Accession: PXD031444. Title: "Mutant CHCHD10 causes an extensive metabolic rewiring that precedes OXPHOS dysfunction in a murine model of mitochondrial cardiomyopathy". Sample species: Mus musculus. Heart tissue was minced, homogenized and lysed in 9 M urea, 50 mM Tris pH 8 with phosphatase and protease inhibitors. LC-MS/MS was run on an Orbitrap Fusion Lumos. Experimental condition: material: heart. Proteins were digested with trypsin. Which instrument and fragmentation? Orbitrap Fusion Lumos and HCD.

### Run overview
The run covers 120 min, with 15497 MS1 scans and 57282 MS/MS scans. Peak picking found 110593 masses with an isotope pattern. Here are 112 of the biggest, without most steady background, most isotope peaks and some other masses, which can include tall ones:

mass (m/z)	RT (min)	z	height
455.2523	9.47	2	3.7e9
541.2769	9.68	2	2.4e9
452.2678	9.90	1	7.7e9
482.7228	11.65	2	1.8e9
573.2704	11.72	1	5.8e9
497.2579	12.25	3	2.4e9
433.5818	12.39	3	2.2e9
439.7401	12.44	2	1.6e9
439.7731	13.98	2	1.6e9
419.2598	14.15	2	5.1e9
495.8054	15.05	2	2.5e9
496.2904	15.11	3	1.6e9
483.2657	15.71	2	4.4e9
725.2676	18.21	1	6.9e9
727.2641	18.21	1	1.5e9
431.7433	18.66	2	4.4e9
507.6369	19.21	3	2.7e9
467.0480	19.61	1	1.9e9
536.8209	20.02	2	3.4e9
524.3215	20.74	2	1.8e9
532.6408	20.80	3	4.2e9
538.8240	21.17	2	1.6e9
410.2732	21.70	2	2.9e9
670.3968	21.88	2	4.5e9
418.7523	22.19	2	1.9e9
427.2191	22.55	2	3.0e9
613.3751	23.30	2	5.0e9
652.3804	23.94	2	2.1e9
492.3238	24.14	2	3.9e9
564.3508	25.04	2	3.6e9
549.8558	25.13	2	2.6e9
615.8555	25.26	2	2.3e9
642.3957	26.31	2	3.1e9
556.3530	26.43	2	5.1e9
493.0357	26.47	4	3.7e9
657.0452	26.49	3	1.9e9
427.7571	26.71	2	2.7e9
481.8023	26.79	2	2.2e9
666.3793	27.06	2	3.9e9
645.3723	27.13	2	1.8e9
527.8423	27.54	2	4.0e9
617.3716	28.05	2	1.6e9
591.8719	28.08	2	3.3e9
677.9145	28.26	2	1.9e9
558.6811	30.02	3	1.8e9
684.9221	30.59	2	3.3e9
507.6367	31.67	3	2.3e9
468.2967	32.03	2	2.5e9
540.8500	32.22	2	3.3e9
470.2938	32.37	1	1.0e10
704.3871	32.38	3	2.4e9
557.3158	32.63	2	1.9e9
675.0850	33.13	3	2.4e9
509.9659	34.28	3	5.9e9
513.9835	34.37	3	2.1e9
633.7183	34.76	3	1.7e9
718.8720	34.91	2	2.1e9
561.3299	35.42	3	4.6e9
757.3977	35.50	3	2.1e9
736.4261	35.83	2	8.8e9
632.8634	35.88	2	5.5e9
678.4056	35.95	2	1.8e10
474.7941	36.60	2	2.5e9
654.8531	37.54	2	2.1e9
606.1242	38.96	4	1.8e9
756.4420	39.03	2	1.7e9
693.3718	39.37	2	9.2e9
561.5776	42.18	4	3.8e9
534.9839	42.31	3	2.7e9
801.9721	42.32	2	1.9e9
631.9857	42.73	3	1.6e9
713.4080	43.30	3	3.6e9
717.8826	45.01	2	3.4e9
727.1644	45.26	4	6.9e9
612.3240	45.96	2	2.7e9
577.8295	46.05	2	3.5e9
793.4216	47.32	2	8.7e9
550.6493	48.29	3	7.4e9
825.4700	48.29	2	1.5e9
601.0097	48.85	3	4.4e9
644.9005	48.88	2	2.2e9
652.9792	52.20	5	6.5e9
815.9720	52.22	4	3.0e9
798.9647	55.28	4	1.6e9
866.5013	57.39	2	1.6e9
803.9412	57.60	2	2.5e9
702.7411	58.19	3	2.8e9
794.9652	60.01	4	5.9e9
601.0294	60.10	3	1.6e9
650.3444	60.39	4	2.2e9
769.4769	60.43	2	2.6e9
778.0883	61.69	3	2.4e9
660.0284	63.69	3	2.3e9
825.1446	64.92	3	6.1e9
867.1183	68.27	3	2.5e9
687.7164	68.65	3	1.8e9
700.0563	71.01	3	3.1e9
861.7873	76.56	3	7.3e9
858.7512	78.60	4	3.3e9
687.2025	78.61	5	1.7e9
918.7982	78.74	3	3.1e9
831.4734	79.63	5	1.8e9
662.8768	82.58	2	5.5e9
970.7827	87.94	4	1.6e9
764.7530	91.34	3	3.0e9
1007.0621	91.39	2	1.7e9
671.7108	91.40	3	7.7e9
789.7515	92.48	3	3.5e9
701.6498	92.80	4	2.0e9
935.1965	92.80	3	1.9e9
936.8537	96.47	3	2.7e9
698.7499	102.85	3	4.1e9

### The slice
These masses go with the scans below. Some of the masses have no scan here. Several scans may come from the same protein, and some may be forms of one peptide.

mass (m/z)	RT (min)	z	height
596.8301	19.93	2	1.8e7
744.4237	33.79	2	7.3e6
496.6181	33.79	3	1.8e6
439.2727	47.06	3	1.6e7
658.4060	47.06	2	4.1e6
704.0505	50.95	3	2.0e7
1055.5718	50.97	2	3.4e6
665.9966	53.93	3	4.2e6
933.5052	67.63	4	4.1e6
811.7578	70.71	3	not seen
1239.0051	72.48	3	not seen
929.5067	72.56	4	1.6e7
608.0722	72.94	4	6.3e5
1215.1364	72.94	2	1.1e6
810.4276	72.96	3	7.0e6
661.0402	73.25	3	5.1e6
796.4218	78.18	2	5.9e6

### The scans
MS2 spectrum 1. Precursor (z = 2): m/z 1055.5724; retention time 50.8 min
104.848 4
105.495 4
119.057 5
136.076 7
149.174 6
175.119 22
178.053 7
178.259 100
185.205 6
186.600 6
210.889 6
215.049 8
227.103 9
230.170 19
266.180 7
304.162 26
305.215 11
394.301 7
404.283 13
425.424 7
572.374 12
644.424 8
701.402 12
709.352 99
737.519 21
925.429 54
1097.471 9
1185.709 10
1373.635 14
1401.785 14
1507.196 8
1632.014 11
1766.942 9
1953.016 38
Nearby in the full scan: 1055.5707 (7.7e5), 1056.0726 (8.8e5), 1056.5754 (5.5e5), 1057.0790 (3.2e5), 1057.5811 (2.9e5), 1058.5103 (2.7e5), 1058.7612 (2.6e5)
Ranking:
- [TMTpro]-K[TMTpro]LYGDTDYLEER [almost certain]
Protein: CTP synthase 1 (Ctps1, P70698)
Explained peaks: 136.076 imm. Y, 175.119 y1, 304.162 y2, 305.215 tag ion, 701.402 b7++, 709.352 y5, 737.519 b1, 925.429 y7, 1097.471 y9, 1185.709 b5, 1373.635 y11, 1401.785 b7

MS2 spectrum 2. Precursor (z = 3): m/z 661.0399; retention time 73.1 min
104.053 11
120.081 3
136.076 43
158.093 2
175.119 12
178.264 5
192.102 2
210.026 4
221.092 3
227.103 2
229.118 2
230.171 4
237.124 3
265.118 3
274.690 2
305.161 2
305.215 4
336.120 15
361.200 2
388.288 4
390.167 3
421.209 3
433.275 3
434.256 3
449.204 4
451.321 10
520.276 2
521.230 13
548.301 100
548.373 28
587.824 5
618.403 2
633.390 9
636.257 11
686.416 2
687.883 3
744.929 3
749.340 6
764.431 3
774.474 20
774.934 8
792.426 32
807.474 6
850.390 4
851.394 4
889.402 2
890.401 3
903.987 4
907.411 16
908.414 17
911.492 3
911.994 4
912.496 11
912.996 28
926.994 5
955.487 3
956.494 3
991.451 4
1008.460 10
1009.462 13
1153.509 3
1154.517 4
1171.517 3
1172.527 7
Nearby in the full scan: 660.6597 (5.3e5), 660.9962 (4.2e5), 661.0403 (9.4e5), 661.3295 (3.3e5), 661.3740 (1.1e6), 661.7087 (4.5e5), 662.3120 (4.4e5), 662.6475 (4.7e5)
Ranking:
- [TMTpro]-ELRVEQDSLLTAFR [highly likely]
Protein: Ataxin-10 (Atxn10, P28658)
Explained peaks: 120.081 imm. F, 158.093 y1-NH3, 175.119 y1, 305.161 y2-NH3, 305.215 tag ion, 434.256 b1, 587.824 b7++, 686.416 b3-NH3, 687.883 b9++, 807.474 y7

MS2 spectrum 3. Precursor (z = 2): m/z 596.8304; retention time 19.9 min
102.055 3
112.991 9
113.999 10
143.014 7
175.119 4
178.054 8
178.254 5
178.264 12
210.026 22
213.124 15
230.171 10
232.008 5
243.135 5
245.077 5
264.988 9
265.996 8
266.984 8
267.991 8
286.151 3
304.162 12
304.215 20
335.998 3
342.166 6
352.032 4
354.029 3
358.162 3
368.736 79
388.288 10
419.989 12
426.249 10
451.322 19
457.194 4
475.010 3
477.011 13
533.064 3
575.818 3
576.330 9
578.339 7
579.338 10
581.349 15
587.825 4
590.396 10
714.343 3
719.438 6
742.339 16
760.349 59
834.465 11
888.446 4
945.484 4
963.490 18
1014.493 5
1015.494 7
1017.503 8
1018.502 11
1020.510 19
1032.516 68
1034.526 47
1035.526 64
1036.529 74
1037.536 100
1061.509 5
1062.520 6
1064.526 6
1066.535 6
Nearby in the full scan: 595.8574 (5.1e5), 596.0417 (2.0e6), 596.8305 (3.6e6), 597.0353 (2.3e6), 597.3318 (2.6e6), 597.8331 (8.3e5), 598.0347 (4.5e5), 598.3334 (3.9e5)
Ranking:
- [Acetyl]-GLEDERK[TMTpro] [highly likely]
Protein: Cytochrome b-c1 complex subunit 6, mitochondrial (Uqcrh, P99028)
Explained peaks: 102.055 imm. E, 213.124 b2, 342.166 b3, 426.249 y4++, 451.322 y1, 457.194 b4, 587.825 parent-H2O++, 590.396 y2-NH3, 714.343 a6, 719.438 y3-NH3, 742.339 b6, 834.465 y4-NH3

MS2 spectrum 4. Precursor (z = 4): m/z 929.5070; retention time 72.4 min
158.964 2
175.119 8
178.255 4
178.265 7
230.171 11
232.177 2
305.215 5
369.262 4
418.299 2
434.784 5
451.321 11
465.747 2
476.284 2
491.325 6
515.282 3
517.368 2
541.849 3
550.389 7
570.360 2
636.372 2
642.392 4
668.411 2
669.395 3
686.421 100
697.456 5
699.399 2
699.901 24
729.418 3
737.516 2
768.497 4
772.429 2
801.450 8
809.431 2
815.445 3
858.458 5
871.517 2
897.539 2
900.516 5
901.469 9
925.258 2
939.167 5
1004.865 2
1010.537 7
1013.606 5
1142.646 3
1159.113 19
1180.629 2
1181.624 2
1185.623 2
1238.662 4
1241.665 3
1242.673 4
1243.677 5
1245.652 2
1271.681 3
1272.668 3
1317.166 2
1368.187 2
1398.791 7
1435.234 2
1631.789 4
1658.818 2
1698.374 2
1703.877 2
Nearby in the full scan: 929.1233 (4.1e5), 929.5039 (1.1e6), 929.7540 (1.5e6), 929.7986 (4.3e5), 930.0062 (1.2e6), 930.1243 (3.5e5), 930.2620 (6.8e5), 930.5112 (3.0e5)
Ranking:
- [TMTpro]-K[TMTpro]MLTGSGDPK[TMTpro]EEEEEELVDPLTTVR [almost certain]
Protein: Cytochrome b-c1 complex subunit 6, mitochondrial (Uqcrh, P99028)
Explained peaks: 175.119 y1, 305.215 tag ion, 369.262 b1++, 434.784 b2++, 476.284 y4, 491.325 b3++, 541.849 b4++, 570.360 b5++, 642.392 b7++, 668.411 y6-H2O, 669.395 y6-NH3, 686.421 y6, 699.901 b8++, 729.418 b12+++, 737.516 b1, 772.429 b13+++, 801.450 y7, 815.445 b14+++, 858.458 b15+++, 900.516 y8, 901.469 b16+++, 925.258 parent-NH3++++, 939.167 b17+++, 1010.537 b19+++, 1013.606 y9, 1142.646 y10, 1159.113 y17++, 1271.681 y11, 1317.166 y21++, 1398.791 b8, 1658.818 y14

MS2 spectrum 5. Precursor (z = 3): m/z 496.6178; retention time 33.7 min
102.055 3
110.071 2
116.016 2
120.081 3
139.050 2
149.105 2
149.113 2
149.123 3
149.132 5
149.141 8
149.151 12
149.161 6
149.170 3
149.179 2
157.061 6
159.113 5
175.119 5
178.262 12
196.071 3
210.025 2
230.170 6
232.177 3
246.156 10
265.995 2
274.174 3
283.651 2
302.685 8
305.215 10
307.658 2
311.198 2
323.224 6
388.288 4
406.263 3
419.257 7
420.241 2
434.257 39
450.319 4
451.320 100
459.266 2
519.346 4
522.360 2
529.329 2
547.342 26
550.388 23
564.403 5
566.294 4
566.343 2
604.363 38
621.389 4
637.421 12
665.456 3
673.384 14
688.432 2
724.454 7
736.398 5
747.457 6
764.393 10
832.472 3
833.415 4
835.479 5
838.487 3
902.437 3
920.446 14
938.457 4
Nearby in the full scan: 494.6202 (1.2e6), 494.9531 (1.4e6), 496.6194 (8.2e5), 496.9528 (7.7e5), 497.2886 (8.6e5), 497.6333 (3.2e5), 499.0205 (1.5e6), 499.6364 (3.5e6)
Ranking:
- [TMTpro]-ELGC[Carbamidomethyl]SSVK[TMTpro] [almost certain]
Protein: Ketosamine-3-kinase (Fn3krp, Q8K274)
Explained peaks: 102.055 imm. E, 305.215 tag ion, 406.263 a1, 434.257 b1, 451.320 y1, 519.346 a2, 529.329 b2-H2O, 547.342 b2, 550.388 y2, 604.363 b3, 637.421 y3, 724.454 y4, 736.398 a4, 764.393 b4, 833.415 b5-H2O, 920.446 b6-H2O, 938.457 b6

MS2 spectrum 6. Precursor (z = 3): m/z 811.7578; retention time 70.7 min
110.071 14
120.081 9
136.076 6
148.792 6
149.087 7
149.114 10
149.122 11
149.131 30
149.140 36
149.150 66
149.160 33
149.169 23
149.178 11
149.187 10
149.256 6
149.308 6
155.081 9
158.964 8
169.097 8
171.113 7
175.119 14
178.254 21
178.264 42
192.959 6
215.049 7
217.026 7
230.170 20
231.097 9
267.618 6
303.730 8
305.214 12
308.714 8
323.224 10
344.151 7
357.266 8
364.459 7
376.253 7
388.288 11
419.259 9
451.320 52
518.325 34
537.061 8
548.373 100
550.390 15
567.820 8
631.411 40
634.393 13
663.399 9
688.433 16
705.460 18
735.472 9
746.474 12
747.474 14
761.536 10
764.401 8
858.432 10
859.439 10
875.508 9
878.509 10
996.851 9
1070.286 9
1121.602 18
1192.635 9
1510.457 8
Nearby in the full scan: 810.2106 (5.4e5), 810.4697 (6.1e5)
Ranking:
- [TMTpro]-NVLGW[Trp->Kynurenin]QDANSTEFDPK[TMTpro] [highly likely]
Protein: CTP synthase 1 (Ctps1, P70698)
Explained peaks: 120.081 imm. F, 305.214 tag ion, 419.259 b1, 451.320 y1, 518.325 b2, 548.373 y2, 631.411 b3, 663.399 y3, 688.433 b4, 878.509 b5, 1121.602 b7, 1192.635 b8

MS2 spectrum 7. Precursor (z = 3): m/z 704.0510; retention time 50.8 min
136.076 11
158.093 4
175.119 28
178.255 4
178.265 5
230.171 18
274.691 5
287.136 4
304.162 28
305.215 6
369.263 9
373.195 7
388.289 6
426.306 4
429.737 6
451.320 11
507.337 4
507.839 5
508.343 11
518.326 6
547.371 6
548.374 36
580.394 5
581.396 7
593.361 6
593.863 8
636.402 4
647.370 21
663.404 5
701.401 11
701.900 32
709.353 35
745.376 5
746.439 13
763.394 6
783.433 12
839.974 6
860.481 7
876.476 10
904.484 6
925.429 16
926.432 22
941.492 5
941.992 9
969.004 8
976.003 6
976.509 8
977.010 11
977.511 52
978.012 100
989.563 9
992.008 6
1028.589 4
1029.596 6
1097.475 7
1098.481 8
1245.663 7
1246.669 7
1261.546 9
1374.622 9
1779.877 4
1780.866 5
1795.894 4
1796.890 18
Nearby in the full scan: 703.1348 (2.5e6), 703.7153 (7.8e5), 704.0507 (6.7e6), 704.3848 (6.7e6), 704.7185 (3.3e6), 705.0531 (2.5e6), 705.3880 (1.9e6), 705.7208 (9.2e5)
Same neutral mass as scan 1, in a different charge state and at about the same time. Shared peaks include that scan's b7++, y1, y2, y5, y7 and y9.
Ranking:
- [TMTpro]-K[TMTpro]LYGDTDYLEER [almost certain]
Protein: CTP synthase 1 (Ctps1, P70698)
Explained peaks: 136.076 imm. Y, 158.093 y1-NH3, 175.119 y1, 287.136 y2-NH3, 304.162 y2, 305.215 tag ion, 369.263 b1++, 507.337 b3++, 507.839 b3++ isotope, 593.361 b5++, 593.863 b5++ isotope, 701.401 b7++, 709.353 y5, 925.429 y7, 1097.475 y9, 1098.481 y9 isotope

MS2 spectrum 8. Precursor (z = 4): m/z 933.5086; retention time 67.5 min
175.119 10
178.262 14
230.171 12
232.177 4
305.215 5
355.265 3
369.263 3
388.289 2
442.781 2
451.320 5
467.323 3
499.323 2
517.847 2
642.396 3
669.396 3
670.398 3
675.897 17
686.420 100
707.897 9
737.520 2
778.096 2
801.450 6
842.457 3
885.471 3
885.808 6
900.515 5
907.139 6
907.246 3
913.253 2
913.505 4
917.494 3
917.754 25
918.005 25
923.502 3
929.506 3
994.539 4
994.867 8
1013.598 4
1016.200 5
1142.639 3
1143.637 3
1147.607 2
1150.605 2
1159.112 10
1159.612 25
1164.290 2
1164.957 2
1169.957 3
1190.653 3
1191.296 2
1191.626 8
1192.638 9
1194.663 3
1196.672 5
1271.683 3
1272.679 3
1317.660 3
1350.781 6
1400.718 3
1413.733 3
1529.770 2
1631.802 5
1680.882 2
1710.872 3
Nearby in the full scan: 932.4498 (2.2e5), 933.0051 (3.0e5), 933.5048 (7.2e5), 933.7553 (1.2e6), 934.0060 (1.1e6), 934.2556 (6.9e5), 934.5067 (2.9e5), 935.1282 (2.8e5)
Against scan 4, the neutral mass is about 16.01 Da heavier. Shared peaks include scan 4's y1, y6, y7, y8, y9, y10, y11 and y17++. Moved by the same mass, divided by the ion's charge: that scan's b2++ to 442.781, b3++ to 499.323, b8++ to 707.897.
Ranking:
- [TMTpro]-K[TMTpro]M[Oxidation]LTGSGDPK[TMTpro]EEEEEELVDPLTTVR [almost certain]
Protein: Cytochrome b-c1 complex subunit 6, mitochondrial (Uqcrh, P99028)
Explained peaks: 175.119 y1, 305.215 tag ion, 369.263 b1++, 442.781 b2++, 499.323 b3++, 669.396 y6-NH3, 686.420 y6, 707.897 b8++, 737.520 b1, 801.450 y7, 900.515 y8, 917.494 PK[TMTpro]EEE internal, 1013.598 y9, 1142.639 y10, 1143.637 y10 isotope, 1150.605 y17-NH3++, 1159.112 y17++, 1159.612 y17++ isotope, 1271.683 y11, 1272.679 y11 isotope, 1350.781 b8-CH4SO, 1400.718 y12, 1529.770 y13

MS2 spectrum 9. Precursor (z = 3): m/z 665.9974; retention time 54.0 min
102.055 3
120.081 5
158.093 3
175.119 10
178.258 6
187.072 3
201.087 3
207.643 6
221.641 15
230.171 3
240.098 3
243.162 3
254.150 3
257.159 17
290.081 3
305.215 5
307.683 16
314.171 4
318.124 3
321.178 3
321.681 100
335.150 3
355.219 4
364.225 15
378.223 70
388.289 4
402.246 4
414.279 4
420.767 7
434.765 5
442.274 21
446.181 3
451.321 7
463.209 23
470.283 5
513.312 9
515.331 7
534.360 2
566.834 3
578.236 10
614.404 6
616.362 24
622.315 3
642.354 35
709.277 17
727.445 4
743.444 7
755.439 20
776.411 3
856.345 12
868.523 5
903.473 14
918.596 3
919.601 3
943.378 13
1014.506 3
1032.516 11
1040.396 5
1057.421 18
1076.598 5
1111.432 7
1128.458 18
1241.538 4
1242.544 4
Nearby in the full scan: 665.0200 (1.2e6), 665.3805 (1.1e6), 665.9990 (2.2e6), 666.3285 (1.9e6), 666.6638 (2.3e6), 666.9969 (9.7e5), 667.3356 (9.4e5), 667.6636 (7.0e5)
Ranking:
- [TMTpro]-HAELIANSFMDQC[Carbamidomethyl]R [almost certain]
Protein: Ataxin-10 (Atxn10, P28658)
Explained peaks: 102.055 imm. E, 120.081 imm. F, 158.093 y1-NH3, 175.119 y1, 201.087 AE internal, 221.641 b1++, 257.159 b2++, 305.215 tag ion, 314.171 AEL internal, 318.124 y2-NH3, 321.681 b3++, 335.150 y2, 378.223 b4++, 414.279 a1, 434.765 b5++, 442.274 b1, 446.181 y3-NH3, 463.209 y3, 470.283 b6++, 513.312 b2, 578.236 y4, 642.354 b3, 709.277 y5, 727.445 a4, 755.439 b4, 856.345 y6, 868.523 b5, 943.378 y7, 1040.396 y8-NH3, 1057.421 y8, 1111.432 y9-NH3, 1128.458 y9, 1241.538 y10, 1242.544 y10 isotope

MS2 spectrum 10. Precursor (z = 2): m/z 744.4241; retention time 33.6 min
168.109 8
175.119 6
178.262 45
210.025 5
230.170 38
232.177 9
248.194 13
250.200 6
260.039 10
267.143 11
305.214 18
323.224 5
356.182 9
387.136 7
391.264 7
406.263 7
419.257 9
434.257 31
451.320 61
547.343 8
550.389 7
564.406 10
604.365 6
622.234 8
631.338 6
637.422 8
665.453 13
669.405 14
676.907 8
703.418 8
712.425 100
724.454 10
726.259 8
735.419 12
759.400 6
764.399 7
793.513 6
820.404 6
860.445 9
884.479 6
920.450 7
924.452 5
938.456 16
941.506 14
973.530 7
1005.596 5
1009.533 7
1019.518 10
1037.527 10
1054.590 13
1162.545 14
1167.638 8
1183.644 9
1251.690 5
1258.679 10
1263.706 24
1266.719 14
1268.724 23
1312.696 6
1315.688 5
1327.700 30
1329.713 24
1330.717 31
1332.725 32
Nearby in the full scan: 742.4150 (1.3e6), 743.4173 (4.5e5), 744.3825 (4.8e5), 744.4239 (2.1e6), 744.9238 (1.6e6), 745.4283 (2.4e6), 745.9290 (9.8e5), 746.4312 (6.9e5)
The same neutral mass as scan 5, in a different charge state and at about the same time. Recurring here: that scan's b2, b3, b4, b6, y1, y2, y3 and y4.
Ranking:
- [TMTpro]-ELGC[Carbamidomethyl]SSVK[TMTpro] [almost certain]
Protein: Ketosamine-3-kinase (Fn3krp, Q8K274)
Explained peaks: 305.214 tag ion, 406.263 a1, 434.257 b1, 451.320 y1, 547.343 b2, 550.389 y2, 604.365 b3, 637.422 y3, 724.454 y4, 735.419 parent-H2O++, 764.399 b4, 884.479 y5, 920.450 b6-H2O, 938.456 b6, 941.506 y6, 1009.533 a7, 1019.518 b7-H2O, 1037.527 b7, 1054.590 y7

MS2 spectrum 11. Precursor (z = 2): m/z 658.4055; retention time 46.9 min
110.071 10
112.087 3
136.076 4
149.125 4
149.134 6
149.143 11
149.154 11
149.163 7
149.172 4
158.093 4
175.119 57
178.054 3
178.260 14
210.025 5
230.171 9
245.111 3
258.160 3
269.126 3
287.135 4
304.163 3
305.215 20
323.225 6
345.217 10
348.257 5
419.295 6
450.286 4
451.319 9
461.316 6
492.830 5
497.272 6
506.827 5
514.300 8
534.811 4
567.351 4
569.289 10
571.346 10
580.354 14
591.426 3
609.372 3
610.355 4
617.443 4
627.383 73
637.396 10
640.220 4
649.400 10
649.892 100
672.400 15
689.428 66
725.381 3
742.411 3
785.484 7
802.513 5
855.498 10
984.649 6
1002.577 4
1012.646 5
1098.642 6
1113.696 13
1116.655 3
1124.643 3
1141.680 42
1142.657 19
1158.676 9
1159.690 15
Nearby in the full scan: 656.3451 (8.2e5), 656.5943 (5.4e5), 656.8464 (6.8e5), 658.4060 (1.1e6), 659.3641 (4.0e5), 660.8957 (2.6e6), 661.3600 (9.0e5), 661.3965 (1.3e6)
Ranking:
- [TMTpro]-RLDLPIER [almost certain]
Protein: CTP synthase 1 (Ctps1, P70698)
Explained peaks: 112.087 imm. R-NH3, 158.093 y1-NH3, 175.119 y1, 287.135 y2-NH3, 304.163 y2, 305.215 tag ion, 450.286 b5++, 461.316 b1, 497.272 y4-NH3, 506.827 b6++, 514.300 y4, 571.346 b7++, 609.372 y5-H2O, 610.355 y5-NH3, 627.383 y5, 649.400 parent-H2O++, 649.892 parent-NH3++, 672.400 b3-NH3, 689.428 b3, 725.381 y6-NH3, 742.411 y6, 785.484 b4-NH3, 802.513 b4, 855.498 y7, 984.649 a6, 1012.646 b6

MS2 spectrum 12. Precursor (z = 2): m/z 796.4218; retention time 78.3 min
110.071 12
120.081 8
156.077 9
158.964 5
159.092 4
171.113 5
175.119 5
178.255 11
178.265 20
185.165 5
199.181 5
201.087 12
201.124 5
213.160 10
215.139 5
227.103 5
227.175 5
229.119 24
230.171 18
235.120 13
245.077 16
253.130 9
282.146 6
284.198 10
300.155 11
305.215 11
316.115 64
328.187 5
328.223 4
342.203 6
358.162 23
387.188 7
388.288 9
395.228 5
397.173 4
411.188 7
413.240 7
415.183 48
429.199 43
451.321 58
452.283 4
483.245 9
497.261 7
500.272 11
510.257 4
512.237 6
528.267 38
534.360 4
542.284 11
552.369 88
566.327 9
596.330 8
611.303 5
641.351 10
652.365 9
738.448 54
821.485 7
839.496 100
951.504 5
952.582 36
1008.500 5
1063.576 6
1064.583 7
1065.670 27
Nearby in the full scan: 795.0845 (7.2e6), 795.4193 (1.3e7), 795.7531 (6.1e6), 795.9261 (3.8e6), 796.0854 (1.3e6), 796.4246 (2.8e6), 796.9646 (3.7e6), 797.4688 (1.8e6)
Ranking: no confident match

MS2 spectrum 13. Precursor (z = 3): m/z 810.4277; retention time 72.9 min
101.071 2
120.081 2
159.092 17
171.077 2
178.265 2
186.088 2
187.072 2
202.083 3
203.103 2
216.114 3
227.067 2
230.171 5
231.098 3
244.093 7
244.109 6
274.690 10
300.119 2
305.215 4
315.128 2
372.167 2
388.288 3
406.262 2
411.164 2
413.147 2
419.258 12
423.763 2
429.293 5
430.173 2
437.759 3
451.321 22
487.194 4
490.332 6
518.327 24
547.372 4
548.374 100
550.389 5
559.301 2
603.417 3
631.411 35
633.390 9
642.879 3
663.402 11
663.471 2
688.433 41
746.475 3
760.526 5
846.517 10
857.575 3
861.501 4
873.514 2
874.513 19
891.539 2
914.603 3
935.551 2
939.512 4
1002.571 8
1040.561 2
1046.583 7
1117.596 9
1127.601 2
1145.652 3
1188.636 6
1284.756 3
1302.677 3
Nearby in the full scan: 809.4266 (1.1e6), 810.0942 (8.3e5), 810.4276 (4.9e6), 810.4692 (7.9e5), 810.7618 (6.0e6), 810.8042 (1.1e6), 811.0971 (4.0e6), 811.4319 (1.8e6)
Compared with scan 6, the neutral mass is about 3.99 Da lighter. The peaks in common include scan 6's b1, b2, b3, b4, y1, y2 and y3. Shifted by that mass: that scan's b5 to 874.513, b7 to 1117.596, b8 to 1188.636.
Ranking:
- [TMTpro]-NVLGWQDANSTEFDPK[TMTpro] [almost certain]
Protein: CTP synthase 1 (Ctps1, P70698)
Explained peaks: 101.071 imm. Q, 120.081 imm. F, 159.092 imm. W, 186.088 AN internal, 187.072 DA internal, 202.083 NS internal, 203.103 TE-CO internal, 216.114 GW-CO internal, 231.098 TE internal, 244.093 QD internal, 244.109 GW internal, 274.690 y2++, 305.215 tag ion, 315.128 QDA internal, 372.167 GWQ internal, 419.258 b1, 430.173 WQD internal, 451.321 y1, 487.194 GWQD internal, 490.332 a2, 518.327 b2, 548.374 y2, 603.417 a3, 631.411 b3, 663.402 y3, 688.433 b4, 846.517 a5, 874.513 b5, 939.512 y5, 1002.571 b6, 1040.561 y6, 1117.596 b7, 1127.601 y7, 1188.636 b8, 1302.677 b9

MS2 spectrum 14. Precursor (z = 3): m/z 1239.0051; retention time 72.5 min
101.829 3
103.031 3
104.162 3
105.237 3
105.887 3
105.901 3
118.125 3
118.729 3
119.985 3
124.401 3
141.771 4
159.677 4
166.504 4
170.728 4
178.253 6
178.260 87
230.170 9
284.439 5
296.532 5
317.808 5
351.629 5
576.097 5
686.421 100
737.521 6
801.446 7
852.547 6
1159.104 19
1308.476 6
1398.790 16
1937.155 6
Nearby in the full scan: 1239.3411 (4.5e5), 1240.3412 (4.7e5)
The same neutral mass as scan 4, in a different charge state and at about the same time. Recurring here: that scan's b1, b8, y6, y7 and y17++.
Ranking:
- [TMTpro]-K[TMTpro]MLTGSGDPK[TMTpro]EEEEEELVDPLTTVR [about even]
Protein: Cytochrome b-c1 complex subunit 6, mitochondrial (Uqcrh, P99028), if the peptide is right
Explained peaks: 686.421 y6, 737.521 b1, 801.446 y7, 1159.104 y17++, 1398.790 b8

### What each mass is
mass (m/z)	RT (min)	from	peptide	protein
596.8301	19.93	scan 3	[Acetyl]-GLEDERK[TMTpro]	Uqcrh
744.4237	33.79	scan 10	[TMTpro]-ELGC[Carbamidomethyl]SSVK[TMTpro]	Fn3krp
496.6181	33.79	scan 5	[TMTpro]-ELGC[Carbamidomethyl]SSVK[TMTpro]	Fn3krp
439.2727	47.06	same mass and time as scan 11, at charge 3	[TMTpro]-RLDLPIER	Ctps1
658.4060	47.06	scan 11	[TMTpro]-RLDLPIER	Ctps1
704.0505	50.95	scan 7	[TMTpro]-K[TMTpro]LYGDTDYLEER	Ctps1
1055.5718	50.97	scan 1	[TMTpro]-K[TMTpro]LYGDTDYLEER	Ctps1
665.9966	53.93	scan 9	[TMTpro]-HAELIANSFMDQC[Carbamidomethyl]R	Atxn10
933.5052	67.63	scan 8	[TMTpro]-K[TMTpro]M[Oxidation]LTGSGDPK[TMTpro]EEEEEELVDPLTTVR	Uqcrh
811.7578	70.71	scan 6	[TMTpro]-NVLGW[Trp->Kynurenin]QDANSTEFDPK[TMTpro]	Ctps1
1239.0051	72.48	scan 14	[TMTpro]-K[TMTpro]MLTGSGDPK[TMTpro]EEEEEELVDPLTTVR (uncertain)	Uqcrh, if the peptide is right
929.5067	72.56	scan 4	[TMTpro]-K[TMTpro]MLTGSGDPK[TMTpro]EEEEEELVDPLTTVR	Uqcrh
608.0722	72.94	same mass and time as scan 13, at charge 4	[TMTpro]-NVLGWQDANSTEFDPK[TMTpro]	Ctps1
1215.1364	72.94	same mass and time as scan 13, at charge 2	[TMTpro]-NVLGWQDANSTEFDPK[TMTpro]	Ctps1
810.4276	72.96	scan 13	[TMTpro]-NVLGWQDANSTEFDPK[TMTpro]	Ctps1
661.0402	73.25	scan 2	[TMTpro]-ELRVEQDSLLTAFR	Atxn10
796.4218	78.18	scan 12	unlabelled	-

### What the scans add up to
- Scans 1, 6, 7, 11 and 13: 3 peptides of CTP synthase 1 (Ctps1, P70698). These scans cover residues 269-276, 412-427 and 466-477 of its 591 residues.
- Scans 2 and 9: 2 peptides of Ataxin-10 (Atxn10, P28658). These scans cover residues 120-133 and 271-284 of its 475 residues.
- Scans 3, 4 and 8: 2 peptides of Cytochrome b-c1 complex subunit 6, mitochondrial (Uqcrh, P99028). These scans cover residues 2-32 of its 89 residues. Scan 14 may belong here too.